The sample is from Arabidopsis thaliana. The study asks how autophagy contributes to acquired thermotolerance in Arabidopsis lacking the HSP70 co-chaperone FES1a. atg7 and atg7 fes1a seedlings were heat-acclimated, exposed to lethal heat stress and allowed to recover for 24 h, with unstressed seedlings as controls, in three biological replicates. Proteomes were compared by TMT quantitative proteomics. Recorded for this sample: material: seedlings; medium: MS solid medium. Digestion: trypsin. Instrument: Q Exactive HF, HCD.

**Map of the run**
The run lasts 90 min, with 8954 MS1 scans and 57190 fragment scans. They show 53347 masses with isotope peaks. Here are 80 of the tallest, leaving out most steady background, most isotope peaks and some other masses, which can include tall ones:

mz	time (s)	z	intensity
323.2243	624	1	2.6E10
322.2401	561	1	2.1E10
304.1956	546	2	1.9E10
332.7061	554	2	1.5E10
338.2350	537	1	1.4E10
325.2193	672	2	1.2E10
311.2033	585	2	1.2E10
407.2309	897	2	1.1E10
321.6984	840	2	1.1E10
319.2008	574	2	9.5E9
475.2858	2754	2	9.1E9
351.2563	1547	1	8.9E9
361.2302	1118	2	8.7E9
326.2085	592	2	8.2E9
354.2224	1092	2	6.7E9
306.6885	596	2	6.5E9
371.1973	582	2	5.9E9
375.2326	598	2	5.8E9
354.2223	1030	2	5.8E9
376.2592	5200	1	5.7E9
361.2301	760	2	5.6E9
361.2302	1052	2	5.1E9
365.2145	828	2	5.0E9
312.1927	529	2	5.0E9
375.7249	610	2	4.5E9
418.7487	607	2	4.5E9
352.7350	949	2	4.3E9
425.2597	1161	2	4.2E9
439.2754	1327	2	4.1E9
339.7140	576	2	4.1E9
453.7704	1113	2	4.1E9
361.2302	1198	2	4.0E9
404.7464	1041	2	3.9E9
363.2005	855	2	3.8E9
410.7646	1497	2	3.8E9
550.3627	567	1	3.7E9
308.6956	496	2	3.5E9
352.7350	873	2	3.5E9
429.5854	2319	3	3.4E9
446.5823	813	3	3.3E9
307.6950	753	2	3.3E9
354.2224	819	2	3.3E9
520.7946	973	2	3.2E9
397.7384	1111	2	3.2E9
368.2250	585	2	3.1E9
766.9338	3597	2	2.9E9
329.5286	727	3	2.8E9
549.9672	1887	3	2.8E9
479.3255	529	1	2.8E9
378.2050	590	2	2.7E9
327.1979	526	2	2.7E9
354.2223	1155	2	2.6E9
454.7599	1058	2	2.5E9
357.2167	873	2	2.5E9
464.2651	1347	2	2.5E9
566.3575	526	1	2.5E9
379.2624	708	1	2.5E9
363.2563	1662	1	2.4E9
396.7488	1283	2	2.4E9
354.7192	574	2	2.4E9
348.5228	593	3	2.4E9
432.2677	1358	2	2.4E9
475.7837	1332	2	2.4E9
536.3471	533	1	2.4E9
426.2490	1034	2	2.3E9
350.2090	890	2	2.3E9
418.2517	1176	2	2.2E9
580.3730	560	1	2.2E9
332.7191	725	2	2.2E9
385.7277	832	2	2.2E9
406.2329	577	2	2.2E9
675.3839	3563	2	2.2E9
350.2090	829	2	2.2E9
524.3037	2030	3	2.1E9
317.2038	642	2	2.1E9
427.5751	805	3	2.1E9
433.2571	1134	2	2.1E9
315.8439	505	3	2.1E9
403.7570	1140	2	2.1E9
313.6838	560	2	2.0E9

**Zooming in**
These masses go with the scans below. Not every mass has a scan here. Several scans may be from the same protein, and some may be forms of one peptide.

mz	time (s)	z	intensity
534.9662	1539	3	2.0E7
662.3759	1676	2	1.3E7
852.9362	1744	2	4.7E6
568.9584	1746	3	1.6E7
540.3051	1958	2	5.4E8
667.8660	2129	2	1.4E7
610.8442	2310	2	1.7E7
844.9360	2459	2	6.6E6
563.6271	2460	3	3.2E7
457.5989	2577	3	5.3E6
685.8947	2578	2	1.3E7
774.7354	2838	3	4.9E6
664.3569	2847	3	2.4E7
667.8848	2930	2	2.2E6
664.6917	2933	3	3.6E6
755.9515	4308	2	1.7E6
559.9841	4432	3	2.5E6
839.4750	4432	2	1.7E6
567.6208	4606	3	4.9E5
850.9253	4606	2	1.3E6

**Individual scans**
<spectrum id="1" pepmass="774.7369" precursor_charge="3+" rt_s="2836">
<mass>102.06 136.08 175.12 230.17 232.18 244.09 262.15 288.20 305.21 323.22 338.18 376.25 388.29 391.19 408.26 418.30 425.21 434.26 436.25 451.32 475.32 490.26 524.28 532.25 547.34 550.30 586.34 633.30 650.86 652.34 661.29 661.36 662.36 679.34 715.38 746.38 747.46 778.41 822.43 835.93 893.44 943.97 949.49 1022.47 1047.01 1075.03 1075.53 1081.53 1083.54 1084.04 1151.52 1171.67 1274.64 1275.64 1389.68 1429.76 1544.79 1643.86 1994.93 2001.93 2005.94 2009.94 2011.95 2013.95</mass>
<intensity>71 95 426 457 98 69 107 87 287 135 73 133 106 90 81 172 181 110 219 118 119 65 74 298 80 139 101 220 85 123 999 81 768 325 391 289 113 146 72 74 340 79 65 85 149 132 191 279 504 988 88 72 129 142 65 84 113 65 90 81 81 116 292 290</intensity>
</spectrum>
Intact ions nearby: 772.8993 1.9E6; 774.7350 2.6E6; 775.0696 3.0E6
Marked peaks: [(102.06, "immonium E"), (136.08, "immonium Y"), (175.12, "y1"), (305.21, "tag ion"), (338.18, "y2"), (408.26, "a1"), (425.21, "y3"), (436.25, "b1"), (524.28, "y4"), (550.30, "b2"), (586.34, "y7^2"), (650.86, "y8^2"), (652.34, "y5"), (679.34, "b3"), (715.38, "y9^2"), (778.41, "b4"), (822.43, "y11^2"), (835.93, "b9^2"), (893.44, "b5"), (943.97, "y13^2"), (949.49, "b11^2"), (1022.47, "b6"), (1151.52, "b7"), (1171.67, "y7"), (1429.76, "y9"), (1544.79, "y10"), (1643.86, "y11")]
Suggested sequence: [TMTpro]-MNEVDEESK[TMTpro]QVSYR (0.99)
Protein: Heat shock 70 kDa protein 6, chloroplastic (HSP70-6, Q9STW6)

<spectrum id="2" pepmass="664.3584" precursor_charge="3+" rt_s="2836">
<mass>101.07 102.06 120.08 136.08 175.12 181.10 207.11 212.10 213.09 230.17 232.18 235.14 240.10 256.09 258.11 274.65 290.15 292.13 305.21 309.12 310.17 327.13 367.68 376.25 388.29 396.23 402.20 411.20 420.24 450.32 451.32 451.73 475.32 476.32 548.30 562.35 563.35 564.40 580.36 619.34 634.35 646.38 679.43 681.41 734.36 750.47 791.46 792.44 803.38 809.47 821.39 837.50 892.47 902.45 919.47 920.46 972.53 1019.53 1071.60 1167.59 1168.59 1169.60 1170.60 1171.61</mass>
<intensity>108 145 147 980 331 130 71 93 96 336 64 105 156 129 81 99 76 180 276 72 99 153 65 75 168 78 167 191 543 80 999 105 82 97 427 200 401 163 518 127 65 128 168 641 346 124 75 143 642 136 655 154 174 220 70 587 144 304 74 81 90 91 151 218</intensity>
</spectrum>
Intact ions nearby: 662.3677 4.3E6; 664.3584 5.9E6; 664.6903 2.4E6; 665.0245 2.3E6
Marked peaks: [(101.07, "immonium Q"), (102.06, "immonium E"), (136.08, "immonium Y"), (292.13, "int. YQ"), (305.21, "tag ion"), (396.23, "y4-H2O^2"), (420.24, "b1"), (451.32, "y1"), (548.30, "b2"), (562.35, "y2-H2O"), (580.36, "y2"), (619.34, "b3"), (681.41, "y3"), (734.36, "b4"), (791.46, "y4-H2O"), (792.44, "y4-NH3"), (803.38, "b5-H2O"), (809.47, "y4"), (821.39, "b5"), (892.47, "a6"), (902.45, "b6-H2O"), (920.46, "b6"), (972.53, "y5"), (1019.53, "b7"), (1071.60, "y6")]
Suggested sequence: [TMTpro]-N[Deamidated]QADSVVYQTEK[TMTpro] (0.99)
Protein: Heat shock 70 kDa protein 6, chloroplastic (HSP70-6, Q9STW6) (or a close relative)

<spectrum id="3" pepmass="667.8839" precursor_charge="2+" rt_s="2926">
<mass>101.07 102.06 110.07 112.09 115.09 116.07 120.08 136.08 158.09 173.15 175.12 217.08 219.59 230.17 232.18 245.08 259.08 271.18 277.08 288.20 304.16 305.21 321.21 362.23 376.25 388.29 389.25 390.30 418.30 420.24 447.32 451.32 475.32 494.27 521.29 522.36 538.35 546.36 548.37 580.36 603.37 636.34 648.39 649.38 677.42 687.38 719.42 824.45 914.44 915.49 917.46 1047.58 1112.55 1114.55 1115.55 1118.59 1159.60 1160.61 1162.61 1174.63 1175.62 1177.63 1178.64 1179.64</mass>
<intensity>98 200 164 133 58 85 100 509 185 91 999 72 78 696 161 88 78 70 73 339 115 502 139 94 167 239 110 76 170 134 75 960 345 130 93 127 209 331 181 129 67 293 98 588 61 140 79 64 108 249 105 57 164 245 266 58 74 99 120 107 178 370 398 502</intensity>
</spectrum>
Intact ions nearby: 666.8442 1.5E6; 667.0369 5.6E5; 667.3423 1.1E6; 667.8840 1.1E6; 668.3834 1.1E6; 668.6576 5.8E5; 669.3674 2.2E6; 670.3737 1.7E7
Marked peaks: [(101.07, "immonium Q"), (102.06, "immonium E"), (112.09, "immonium R-NH3"), (158.09, "y1-NH3"), (175.12, "y1"), (271.18, "y2-NH3"), (288.20, "y2"), (305.21, "tag ion"), (390.30, "a1"), (418.30, "b1"), (648.39, "b3"), (687.38, "y6"), (719.42, "b4"), (917.46, "y8")]
Suggested sequence: [TMTpro]-LTEAQAELR (0.99)
Protein: DNAJ heat shock N-terminal domain-containing protein (At1g65280, Q0WVU7)

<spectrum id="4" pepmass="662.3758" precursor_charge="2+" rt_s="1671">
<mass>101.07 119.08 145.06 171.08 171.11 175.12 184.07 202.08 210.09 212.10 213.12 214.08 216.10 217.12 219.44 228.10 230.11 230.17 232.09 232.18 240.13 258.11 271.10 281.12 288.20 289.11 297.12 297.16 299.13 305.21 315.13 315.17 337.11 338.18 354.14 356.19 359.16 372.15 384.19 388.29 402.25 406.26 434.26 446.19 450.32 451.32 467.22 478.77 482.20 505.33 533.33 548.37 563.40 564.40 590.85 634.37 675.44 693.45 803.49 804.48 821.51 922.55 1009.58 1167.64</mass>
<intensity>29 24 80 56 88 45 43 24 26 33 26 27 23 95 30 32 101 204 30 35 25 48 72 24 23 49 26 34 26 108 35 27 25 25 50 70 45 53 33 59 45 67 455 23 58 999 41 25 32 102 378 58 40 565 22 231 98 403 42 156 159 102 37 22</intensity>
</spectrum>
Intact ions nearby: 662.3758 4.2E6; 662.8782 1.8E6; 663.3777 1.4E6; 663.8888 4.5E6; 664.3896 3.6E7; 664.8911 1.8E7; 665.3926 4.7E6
Marked peaks: [(101.07, "immonium Q"), (145.06, "int. GS"), (171.11, "b2"), (184.07, "int. GSG-H2O"), (202.08, "int. GSG"), (212.10, "int. TQ-H2O"), (214.08, "int. SGS-H2O"), (230.11, "int. TQ"), (232.09, "int. SGS"), (240.13, "b3-H2O"), (258.11, "int. QE"), (289.11, "int. GSGS"), (297.16, "b4-H2O"), (305.21, "tag ion"), (315.17, "b4"), (359.16, "int. TQE"), (384.19, "b5-H2O"), (446.19, "int. STQE"), (451.32, "y1"), (564.40, "y2"), (675.44, "y3-H2O"), (693.45, "y3"), (803.49, "y4-H2O"), (804.48, "y4-NH3"), (821.51, "y4"), (922.55, "y5"), (1009.58, "y6")]
Suggested sequence: IGSGSTQEIK[TMTpro] (0.99)
Protein: Heat shock 70 kDa protein 6, chloroplastic (HSP70-6, Q9STW6)

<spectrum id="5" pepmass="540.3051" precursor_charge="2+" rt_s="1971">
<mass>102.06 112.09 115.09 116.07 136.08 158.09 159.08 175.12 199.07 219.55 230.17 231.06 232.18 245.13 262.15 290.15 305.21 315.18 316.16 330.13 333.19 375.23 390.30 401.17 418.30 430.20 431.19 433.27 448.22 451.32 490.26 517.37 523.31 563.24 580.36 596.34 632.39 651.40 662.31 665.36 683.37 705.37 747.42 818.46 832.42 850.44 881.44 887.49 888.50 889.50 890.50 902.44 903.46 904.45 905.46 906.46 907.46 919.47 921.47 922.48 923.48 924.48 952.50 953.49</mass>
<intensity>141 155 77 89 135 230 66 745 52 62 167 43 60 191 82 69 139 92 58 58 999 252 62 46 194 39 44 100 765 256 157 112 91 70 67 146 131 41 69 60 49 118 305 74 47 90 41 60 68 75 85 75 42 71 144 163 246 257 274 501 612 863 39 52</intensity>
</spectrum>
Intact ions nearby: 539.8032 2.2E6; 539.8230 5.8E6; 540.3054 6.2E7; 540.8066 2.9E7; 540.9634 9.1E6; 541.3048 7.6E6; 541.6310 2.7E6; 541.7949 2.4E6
Marked peaks: [(112.09, "immonium R-NH3"), (158.09, "y1-NH3"), (159.08, "int. AS"), (175.12, "y1"), (231.06, "int. DD"), (245.13, "y2-NH3"), (262.15, "y2"), (305.21, "tag ion"), (315.18, "y3-H2O"), (316.16, "y3-NH3"), (330.13, "int. VDD"), (333.19, "y3"), (390.30, "a1"), (401.17, "int. VDDA"), (418.30, "b1"), (430.20, "y4-H2O"), (431.19, "y4-NH3"), (448.22, "y4"), (517.37, "b2"), (563.24, "y5"), (632.39, "b3"), (662.31, "y6"), (747.42, "b4"), (818.46, "b5"), (887.49, "b6-H2O"), (888.50, "b6-H2O 13C"), (889.50, "b6-H2O 13C2"), (890.50, "b6-H2O 13C3")]
Suggested sequence: [TMTpro]-LVDDASR (0.99)
Protein: Heat shock 70 kDa protein 6, chloroplastic (HSP70-6, Q9STW6) (or a close relative)

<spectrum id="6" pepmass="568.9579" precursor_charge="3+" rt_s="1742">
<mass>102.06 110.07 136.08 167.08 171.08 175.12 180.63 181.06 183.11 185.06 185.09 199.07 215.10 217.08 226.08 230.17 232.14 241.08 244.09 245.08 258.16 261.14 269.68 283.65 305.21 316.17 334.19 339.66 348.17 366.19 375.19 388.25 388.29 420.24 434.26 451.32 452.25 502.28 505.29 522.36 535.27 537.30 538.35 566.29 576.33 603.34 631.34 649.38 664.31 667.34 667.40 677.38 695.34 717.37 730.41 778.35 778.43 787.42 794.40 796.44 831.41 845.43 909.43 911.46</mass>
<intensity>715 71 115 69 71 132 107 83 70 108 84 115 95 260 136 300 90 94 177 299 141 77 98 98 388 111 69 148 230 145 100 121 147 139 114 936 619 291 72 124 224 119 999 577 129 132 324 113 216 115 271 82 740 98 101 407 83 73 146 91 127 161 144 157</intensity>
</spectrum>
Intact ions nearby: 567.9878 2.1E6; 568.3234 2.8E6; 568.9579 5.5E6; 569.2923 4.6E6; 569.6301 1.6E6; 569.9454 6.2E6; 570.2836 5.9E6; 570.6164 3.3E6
Marked peaks: [(102.06, "immonium E"), (269.68, "y2^2"), (305.21, "tag ion"), (451.32, "y1"), (452.25, "b1"), (538.35, "y2"), (566.29, "b2"), (631.34, "b3-CH4SO"), (649.38, "y3-H2O"), (667.34, "a3"), (667.40, "y3"), (695.34, "b3"), (730.41, "b4-CH4SO"), (778.43, "y4-H2O"), (794.40, "b4"), (796.44, "y4"), (845.43, "b5-CH4SO"), (909.43, "b5"), (911.46, "y5")]
Suggested sequence: [TMTpro]-M[Oxidation]NEVDEESK[TMTpro] (0.99)
Protein: Heat shock 70 kDa protein 6, chloroplastic (HSP70-6, Q9STW6)

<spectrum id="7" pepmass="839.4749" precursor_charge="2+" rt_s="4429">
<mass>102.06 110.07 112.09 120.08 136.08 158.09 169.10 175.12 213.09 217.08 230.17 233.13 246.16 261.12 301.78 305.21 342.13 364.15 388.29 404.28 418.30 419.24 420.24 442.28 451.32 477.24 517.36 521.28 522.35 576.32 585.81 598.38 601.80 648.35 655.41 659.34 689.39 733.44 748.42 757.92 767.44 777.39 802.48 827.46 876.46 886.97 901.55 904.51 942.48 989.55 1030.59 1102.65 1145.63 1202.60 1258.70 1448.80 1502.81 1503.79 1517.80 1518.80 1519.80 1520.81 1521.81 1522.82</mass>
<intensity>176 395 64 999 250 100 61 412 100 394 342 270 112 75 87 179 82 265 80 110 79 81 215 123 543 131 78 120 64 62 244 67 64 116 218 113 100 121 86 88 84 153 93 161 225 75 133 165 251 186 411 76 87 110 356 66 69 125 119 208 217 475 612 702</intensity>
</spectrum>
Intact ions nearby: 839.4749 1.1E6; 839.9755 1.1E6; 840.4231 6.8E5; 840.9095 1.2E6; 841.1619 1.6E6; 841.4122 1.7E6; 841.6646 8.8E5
Marked peaks: [(102.06, "immonium E"), (112.09, "immonium R-NH3"), (158.09, "y1-NH3"), (175.12, "y1"), (305.21, "tag ion"), (420.24, "b1"), (442.28, "y9-H2O^2"), (477.24, "y5"), (576.32, "y6"), (648.35, "b3"), (689.39, "y7"), (777.39, "b4"), (802.48, "y8"), (876.46, "b5"), (901.55, "y9"), (989.55, "b6"), (1030.59, "y10"), (1102.65, "b7"), (1145.63, "y11"), (1258.70, "b9")]
Suggested sequence: [TMTpro]-DIDEVILVGGSTR (0.99)
Protein: Heat shock 70 kDa protein 6, chloroplastic (HSP70-6, Q9STW6) (or a close relative)

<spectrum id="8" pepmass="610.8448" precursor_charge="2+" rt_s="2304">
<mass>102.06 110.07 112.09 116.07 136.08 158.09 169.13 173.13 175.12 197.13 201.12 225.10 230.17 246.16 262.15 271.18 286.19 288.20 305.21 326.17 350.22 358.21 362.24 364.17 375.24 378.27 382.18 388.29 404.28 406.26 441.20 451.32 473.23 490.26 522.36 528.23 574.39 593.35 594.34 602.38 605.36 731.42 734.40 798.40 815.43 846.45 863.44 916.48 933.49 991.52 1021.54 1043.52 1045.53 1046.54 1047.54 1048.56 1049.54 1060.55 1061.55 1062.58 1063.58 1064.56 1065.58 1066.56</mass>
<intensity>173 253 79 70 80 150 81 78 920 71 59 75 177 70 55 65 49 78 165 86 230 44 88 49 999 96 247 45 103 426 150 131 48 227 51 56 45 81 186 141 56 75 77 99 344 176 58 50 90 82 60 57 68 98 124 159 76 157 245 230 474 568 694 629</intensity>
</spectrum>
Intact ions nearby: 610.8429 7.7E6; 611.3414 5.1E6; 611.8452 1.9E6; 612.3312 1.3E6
Marked peaks: [(102.06, "immonium E"), (112.09, "immonium R-NH3"), (158.09, "y1-NH3"), (175.12, "y1"), (271.18, "y2-NH3"), (288.20, "y2"), (305.21, "tag ion"), (326.17, "int. PVE"), (358.21, "y3-NH3"), (375.24, "y3"), (378.27, "a1"), (406.26, "b1"), (441.20, "int. PVEN[Deamidated]"), (473.23, "y4-NH3"), (490.26, "y4"), (528.23, "int. PVEN[Deamidated]S"), (574.39, "a3"), (602.38, "b3"), (731.42, "b4"), (798.40, "y7-NH3"), (815.43, "y7"), (846.45, "b5"), (933.49, "b6")]
Suggested sequence: [TMTpro]-TPVEN[Deamidated]SLR (0.99)
Protein: Heat shock 70 kDa protein 6, chloroplastic (HSP70-6, Q9STW6) (or a close relative)

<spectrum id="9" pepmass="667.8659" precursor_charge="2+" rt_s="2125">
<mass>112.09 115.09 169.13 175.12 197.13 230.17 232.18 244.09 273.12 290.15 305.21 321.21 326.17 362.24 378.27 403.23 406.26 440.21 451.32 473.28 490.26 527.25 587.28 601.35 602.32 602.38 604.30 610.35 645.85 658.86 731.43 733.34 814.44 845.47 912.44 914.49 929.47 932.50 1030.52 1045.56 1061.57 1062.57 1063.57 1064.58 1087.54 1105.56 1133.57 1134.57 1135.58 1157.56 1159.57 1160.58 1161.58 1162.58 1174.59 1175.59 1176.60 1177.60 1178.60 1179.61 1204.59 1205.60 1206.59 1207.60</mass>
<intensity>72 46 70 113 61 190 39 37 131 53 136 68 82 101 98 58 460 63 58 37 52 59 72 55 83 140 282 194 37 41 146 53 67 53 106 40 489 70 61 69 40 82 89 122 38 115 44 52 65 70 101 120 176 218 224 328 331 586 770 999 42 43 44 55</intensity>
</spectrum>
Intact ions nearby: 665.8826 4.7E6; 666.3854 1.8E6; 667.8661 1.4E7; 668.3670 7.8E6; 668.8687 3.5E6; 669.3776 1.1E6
Relative to scan 8, the neutral mass is about 114.04 Da heavier. Shared peaks include that scan's b1, b3 and b4. Shifted by that mass: that scan's y4 to 604.30 (y5 here), y7 to 929.47 (y8 here).
Marked peaks: [(112.09, "immonium R-NH3"), (273.12, "y2-NH3"), (290.15, "y2"), (305.21, "tag ion"), (326.17, "int. PVE"), (378.27, "a1"), (403.23, "y3"), (406.26, "b1"), (440.21, "int. PVEN"), (490.26, "y4"), (527.25, "int. PVENS"), (587.28, "y5-NH3"), (601.35, "b8^2"), (602.38, "b3"), (604.30, "y5"), (658.86, "precursor-H2O^2"), (731.43, "b4"), (733.34, "y6"), (845.47, "b5"), (912.44, "y8-NH3"), (914.49, "b6-H2O"), (929.47, "y8"), (932.50, "b6")]
Suggested sequence: [TMTpro]-TPVENSLRD (0.99)
Protein: Heat shock 70 kDa protein 6, chloroplastic (HSP70-6, Q9STW6) (or a close relative)

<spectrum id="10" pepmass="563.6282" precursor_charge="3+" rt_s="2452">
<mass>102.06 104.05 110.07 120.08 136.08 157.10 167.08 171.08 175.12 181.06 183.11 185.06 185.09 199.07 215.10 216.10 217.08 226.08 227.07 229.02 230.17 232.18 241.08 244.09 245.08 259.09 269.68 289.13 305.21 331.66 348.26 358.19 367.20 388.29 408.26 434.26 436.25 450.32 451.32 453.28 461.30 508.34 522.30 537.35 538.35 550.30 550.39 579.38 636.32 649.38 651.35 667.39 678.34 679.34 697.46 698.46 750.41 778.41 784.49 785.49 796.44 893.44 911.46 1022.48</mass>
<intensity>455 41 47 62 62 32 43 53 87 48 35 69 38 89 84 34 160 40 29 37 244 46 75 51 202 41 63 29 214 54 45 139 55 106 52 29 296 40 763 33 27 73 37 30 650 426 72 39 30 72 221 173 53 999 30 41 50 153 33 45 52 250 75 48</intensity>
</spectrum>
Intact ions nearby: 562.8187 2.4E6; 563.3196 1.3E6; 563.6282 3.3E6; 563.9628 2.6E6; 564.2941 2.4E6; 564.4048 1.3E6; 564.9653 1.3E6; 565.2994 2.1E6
Against scan 6, the neutral mass is about 15.99 Da lighter. Recurring here: that scan's y1, y2, y2^2, y3, y4 and y5. Moved by the same mass: scan 6's b1 to 436.25, b2 to 550.30, b3 to 679.34, b4 to 778.41, b5 to 893.44.
Marked peaks: [(102.06, "immonium E"), (104.05, "immonium M"), (199.07, "int. ES-H2O"), (215.10, "int. VD"), (216.10, "int. NE-CO"), (217.08, "int. ES"), (226.08, "int. NE-H2O"), (227.07, "int. DE-H2O"), (241.08, "int. EE-H2O"), (244.09, "int. NE"), (245.08, "int. DE"), (259.09, "int. EE"), (269.68, "y2^2"), (305.21, "tag ion"), (408.26, "a1"), (436.25, "b1"), (451.32, "y1"), (522.30, "a2"), (538.35, "y2"), (550.30, "b2"), (649.38, "y3-H2O"), (651.35, "a3"), (667.39, "y3"), (679.34, "b3"), (750.41, "a4"), (778.41, "b4"), (796.44, "y4"), (893.44, "b5"), (911.46, "y5"), (1022.48, "b6")]
Suggested sequence: [TMTpro]-MNEVDEESK[TMTpro] (0.99)
Protein: Heat shock 70 kDa protein 6, chloroplastic (HSP70-6, Q9STW6)

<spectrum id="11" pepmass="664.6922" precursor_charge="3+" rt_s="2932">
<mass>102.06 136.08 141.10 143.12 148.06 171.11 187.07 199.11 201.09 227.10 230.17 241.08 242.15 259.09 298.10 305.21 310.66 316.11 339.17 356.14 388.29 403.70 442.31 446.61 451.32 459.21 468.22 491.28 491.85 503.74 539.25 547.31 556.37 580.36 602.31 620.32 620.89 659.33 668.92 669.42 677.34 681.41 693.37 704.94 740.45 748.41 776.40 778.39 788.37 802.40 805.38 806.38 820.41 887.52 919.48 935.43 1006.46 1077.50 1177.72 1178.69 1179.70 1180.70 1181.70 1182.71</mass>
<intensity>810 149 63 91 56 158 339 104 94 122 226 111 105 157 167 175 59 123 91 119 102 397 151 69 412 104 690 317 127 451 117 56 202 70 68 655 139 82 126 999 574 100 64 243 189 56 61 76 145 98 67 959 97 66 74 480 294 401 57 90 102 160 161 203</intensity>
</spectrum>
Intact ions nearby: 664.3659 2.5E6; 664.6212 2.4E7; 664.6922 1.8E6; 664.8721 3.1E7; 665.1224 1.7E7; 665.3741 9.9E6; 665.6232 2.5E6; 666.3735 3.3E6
Marked peaks: [(102.06, "immonium E"), (136.08, "immonium Y"), (305.21, "tag ion"), (451.32, "y1"), (547.31, "b2"), (580.36, "y2"), (681.41, "y3"), (778.39, "y11-NH3^2"), (802.40, "b5-H2O"), (820.41, "b5"), (919.48, "b6")]
Suggested sequence: [TMTpro]-NQADSVVYQ[Deamidated]TEK[TMTpro] isolated at M+1 (0.45); or [TMTpro]-NQADSVVYQTEK[TMTpro] isolated at M+2 (0.10)
A deamidated peptide is hard to tell from a heavier isotope of the unmodified one.
Protein: Heat shock 70 kDa protein 6, chloroplastic (HSP70-6, Q9STW6) (or a close relative), if the peptide is right

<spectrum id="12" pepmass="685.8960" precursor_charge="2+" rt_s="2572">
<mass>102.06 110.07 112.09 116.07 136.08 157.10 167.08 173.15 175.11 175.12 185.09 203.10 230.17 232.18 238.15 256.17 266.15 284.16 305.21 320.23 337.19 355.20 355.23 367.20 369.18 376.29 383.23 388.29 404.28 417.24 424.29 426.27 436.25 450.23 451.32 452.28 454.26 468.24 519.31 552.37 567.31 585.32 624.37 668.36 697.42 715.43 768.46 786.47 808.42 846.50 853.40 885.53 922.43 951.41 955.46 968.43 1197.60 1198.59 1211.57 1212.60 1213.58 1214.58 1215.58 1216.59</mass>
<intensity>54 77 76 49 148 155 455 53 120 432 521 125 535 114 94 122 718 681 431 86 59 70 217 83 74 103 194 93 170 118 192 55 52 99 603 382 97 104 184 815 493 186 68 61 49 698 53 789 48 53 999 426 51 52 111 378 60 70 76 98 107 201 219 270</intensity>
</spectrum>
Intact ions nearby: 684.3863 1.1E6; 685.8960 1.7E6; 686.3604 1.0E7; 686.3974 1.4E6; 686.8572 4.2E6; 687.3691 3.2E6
Marked peaks: [(136.08, "immonium Y"), (175.11, "a2"), (185.09, "b2-H2O"), (203.10, "b2"), (266.15, "int. PSV-H2O"), (284.16, "int. PSV"), (305.21, "tag ion"), (369.18, "b4-H2O"), (383.23, "int. PSVV"), (451.32, "y1"), (454.26, "int. PSVVA"), (468.24, "b5-H2O"), (552.37, "y2"), (567.31, "b6-H2O"), (585.32, "b6"), (697.42, "y3-H2O"), (715.43, "y3"), (768.46, "y4-H2O"), (786.47, "y4"), (885.53, "y5")]
Suggested sequence: TTPSVVAYTK[TMTpro] (0.99)
Protein: Heat shock 70 kDa protein 6, chloroplastic (HSP70-6, Q9STW6) (or a close relative)

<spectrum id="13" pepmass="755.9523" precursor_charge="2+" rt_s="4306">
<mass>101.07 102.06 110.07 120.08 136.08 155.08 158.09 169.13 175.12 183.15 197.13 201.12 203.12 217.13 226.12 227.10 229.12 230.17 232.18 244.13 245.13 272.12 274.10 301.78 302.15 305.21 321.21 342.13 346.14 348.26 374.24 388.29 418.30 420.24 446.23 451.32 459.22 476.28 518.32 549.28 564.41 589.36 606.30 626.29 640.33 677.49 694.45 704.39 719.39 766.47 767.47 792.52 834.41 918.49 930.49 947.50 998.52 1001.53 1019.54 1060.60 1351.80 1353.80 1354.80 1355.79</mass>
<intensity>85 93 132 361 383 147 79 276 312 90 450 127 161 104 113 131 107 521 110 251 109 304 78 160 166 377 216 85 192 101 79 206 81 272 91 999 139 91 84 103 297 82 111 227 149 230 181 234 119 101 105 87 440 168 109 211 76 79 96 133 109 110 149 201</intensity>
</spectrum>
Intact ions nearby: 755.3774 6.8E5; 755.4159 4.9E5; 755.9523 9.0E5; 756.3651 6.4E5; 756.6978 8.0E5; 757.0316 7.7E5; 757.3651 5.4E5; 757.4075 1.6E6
Marked peaks: [(102.06, "immonium E"), (305.21, "tag ion"), (420.24, "b1"), (451.32, "y1"), (549.28, "b2"), (564.41, "y2"), (606.30, "b3"), (677.49, "y3"), (719.39, "b4"), (792.52, "y4"), (834.41, "b5"), (947.50, "b6")]
Suggested sequence: [TMTpro]-DEGIDLLK[TMTpro] (0.99)
Protein: Heat shock 70 kDa protein 6, chloroplastic (HSP70-6, Q9STW6) (or a close relative)

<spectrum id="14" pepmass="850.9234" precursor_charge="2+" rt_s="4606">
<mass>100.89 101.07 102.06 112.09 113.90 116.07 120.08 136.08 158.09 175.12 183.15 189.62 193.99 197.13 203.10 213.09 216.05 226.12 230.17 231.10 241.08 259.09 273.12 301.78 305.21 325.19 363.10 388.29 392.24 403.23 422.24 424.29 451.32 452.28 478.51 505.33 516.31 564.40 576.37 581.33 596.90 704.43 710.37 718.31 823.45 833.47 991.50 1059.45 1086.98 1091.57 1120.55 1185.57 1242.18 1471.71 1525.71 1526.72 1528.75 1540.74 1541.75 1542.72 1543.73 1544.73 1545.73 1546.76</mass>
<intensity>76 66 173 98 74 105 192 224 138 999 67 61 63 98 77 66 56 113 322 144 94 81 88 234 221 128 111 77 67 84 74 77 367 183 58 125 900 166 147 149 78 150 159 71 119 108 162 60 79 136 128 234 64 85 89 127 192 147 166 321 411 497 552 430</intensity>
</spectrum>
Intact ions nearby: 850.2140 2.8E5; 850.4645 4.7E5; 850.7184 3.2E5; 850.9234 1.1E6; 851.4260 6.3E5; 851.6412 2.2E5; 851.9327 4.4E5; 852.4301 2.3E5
Marked peaks: [(102.06, "immonium E"), (112.09, "immonium R-NH3"), (120.08, "immonium F"), (158.09, "y1-NH3"), (175.12, "y1"), (273.12, "y2-NH3"), (305.21, "tag ion"), (363.10, "int. C[Carbamidomethyl]SD"), (403.23, "y3"), (424.29, "a1"), (452.28, "b1"), (516.31, "y4"), (581.33, "b2"), (710.37, "b3"), (823.45, "b4"), (991.50, "y8"), (1120.55, "y9"), (1526.72, "b10")]
Suggested sequence: [TMTpro]-FEELC[Carbamidomethyl]SDLLDR (0.90)
Protein: Heat shock 70 kDa protein 6, chloroplastic (HSP70-6, Q9STW6) (or a close relative)

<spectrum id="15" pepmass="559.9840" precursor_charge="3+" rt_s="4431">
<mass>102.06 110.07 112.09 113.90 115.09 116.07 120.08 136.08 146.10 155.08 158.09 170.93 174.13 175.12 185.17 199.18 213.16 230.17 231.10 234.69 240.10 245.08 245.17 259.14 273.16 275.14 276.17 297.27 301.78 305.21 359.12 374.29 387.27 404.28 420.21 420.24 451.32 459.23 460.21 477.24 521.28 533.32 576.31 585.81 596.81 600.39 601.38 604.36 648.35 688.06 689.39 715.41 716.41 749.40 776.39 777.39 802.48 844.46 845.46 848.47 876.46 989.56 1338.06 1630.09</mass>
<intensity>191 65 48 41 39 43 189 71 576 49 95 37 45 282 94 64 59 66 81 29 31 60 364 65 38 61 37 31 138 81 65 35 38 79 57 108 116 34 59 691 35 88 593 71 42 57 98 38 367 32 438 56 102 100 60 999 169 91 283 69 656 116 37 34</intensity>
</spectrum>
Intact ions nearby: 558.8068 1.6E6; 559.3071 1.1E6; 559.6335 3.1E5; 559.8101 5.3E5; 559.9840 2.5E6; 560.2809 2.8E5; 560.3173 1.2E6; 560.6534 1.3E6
Same neutral mass as scan 7, at another charge and at about the same time. Shared peaks include that scan's b3, b4, b5, y1, y5, y6, y7 and y8.
Marked peaks: [(102.06, "immonium E"), (112.09, "immonium R-NH3"), (158.09, "y1-NH3"), (175.12, "y1"), (185.17, "int. VI-CO"), (213.16, "int. VI"), (245.08, "int. DE"), (259.14, "y2-NH3"), (276.17, "y2"), (305.21, "tag ion"), (420.24, "b1"), (459.23, "y5-H2O"), (460.21, "y5-NH3"), (477.24, "y5"), (533.32, "b2"), (576.31, "y6"), (648.35, "b3"), (689.39, "y7"), (749.40, "a4"), (777.39, "b4"), (802.48, "y8"), (848.47, "a5"), (876.46, "b5")]
Suggested sequence: [TMTpro]-DIDEVILVGGSTR (0.99)
Protein: Heat shock 70 kDa protein 6, chloroplastic (HSP70-6, Q9STW6) (or a close relative)

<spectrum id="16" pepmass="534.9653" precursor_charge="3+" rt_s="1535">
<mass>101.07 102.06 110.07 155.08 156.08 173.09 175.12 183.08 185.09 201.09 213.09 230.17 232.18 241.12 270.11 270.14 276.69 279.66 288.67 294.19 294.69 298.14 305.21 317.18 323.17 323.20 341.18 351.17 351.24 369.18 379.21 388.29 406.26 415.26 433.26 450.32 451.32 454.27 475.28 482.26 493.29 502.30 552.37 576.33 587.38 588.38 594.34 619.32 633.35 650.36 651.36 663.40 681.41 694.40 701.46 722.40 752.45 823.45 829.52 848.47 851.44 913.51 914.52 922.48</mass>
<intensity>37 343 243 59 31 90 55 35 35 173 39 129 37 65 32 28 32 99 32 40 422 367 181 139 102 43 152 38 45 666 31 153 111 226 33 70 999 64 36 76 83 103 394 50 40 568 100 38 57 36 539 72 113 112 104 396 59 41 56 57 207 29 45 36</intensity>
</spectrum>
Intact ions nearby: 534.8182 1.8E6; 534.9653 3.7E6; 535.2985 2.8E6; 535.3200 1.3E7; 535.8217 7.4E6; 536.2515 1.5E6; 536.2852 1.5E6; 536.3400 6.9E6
Marked peaks: [(102.06, "immonium E"), (276.69, "y2^2"), (305.21, "tag ion"), (406.26, "b1"), (451.32, "y1"), (475.28, "b2-H2O"), (493.29, "b2"), (552.37, "y2"), (576.33, "b3-H2O"), (594.34, "b3"), (633.35, "b4-H2O"), (651.36, "b4"), (663.40, "y3-H2O"), (681.41, "y3"), (694.40, "a5"), (722.40, "b5"), (752.45, "y4"), (823.45, "a6"), (851.44, "b6"), (922.48, "b7")]
Suggested sequence: [TMTpro]-TSTGAEAETK[TMTpro] (0.99)
Protein: Succinate dehydrogenase [ubiquinone] iron-sulfur subunit 1, mitochondrial (SDH2-1, Q8LBZ7)

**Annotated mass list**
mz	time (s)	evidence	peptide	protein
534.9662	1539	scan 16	[TMTpro]-TSTGAEAETK[TMTpro]	SDH2-1
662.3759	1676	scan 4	IGSGSTQEIK[TMTpro]	HSP70-6
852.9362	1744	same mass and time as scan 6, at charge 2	[TMTpro]-M[Oxidation]NEVDEESK[TMTpro]	HSP70-6
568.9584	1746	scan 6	[TMTpro]-M[Oxidation]NEVDEESK[TMTpro]	HSP70-6
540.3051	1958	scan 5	[TMTpro]-LVDDASR	HSP70-6 (or a close relative)
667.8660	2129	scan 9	[TMTpro]-TPVENSLRD	HSP70-6 (or a close relative)
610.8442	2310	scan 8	[TMTpro]-TPVEN[Deamidated]SLR	HSP70-6 (or a close relative)
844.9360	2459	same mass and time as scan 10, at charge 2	[TMTpro]-MNEVDEESK[TMTpro]	HSP70-6
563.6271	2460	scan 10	[TMTpro]-MNEVDEESK[TMTpro]	HSP70-6
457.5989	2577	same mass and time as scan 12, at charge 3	TTPSVVAYTK[TMTpro]	HSP70-6 (or a close relative)
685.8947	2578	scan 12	TTPSVVAYTK[TMTpro]	HSP70-6 (or a close relative)
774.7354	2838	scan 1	[TMTpro]-MNEVDEESK[TMTpro]QVSYR	HSP70-6
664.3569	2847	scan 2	[TMTpro]-N[Deamidated]QADSVVYQTEK[TMTpro]	HSP70-6 (or a close relative)
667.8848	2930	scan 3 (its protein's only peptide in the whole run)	[TMTpro]-LTEAQAELR	DNAJ heat shock N-terminal domain-containing protein (Q0WVU7) (rests on one peptide)
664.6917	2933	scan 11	[TMTpro]-NQADSVVYQ[Deamidated]TEK[TMTpro] isolated at M+1 (only a guess)	HSP70-6 (or a close relative), if the peptide is right
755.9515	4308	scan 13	[TMTpro]-DEGIDLLK[TMTpro]	HSP70-6 (or a close relative)
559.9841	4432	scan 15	[TMTpro]-DIDEVILVGGSTR	HSP70-6 (or a close relative)
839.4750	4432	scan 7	[TMTpro]-DIDEVILVGGSTR	HSP70-6 (or a close relative)
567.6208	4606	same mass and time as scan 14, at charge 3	[TMTpro]-FEELC[Carbamidomethyl]SDLLDR	HSP70-6 (or a close relative)
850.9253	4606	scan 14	[TMTpro]-FEELC[Carbamidomethyl]SDLLDR	HSP70-6 (or a close relative)

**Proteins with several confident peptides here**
- Scans 1, 2, 4, 5, 6, 7, 8, 9, 10, 12, 13, 14 and 15: 11 peptides of Heat shock 70 kDa protein 6, chloroplastic (HSP70-6, Q9STW6). These scans cover residues 111-120, 153-166, 199-205, 318-325, 376-386, 389-397, 404-416, 608-619 and 647-656 of its 718 residues. 8 of the peptides could also come from a close relative. Scan 11 may belong here too.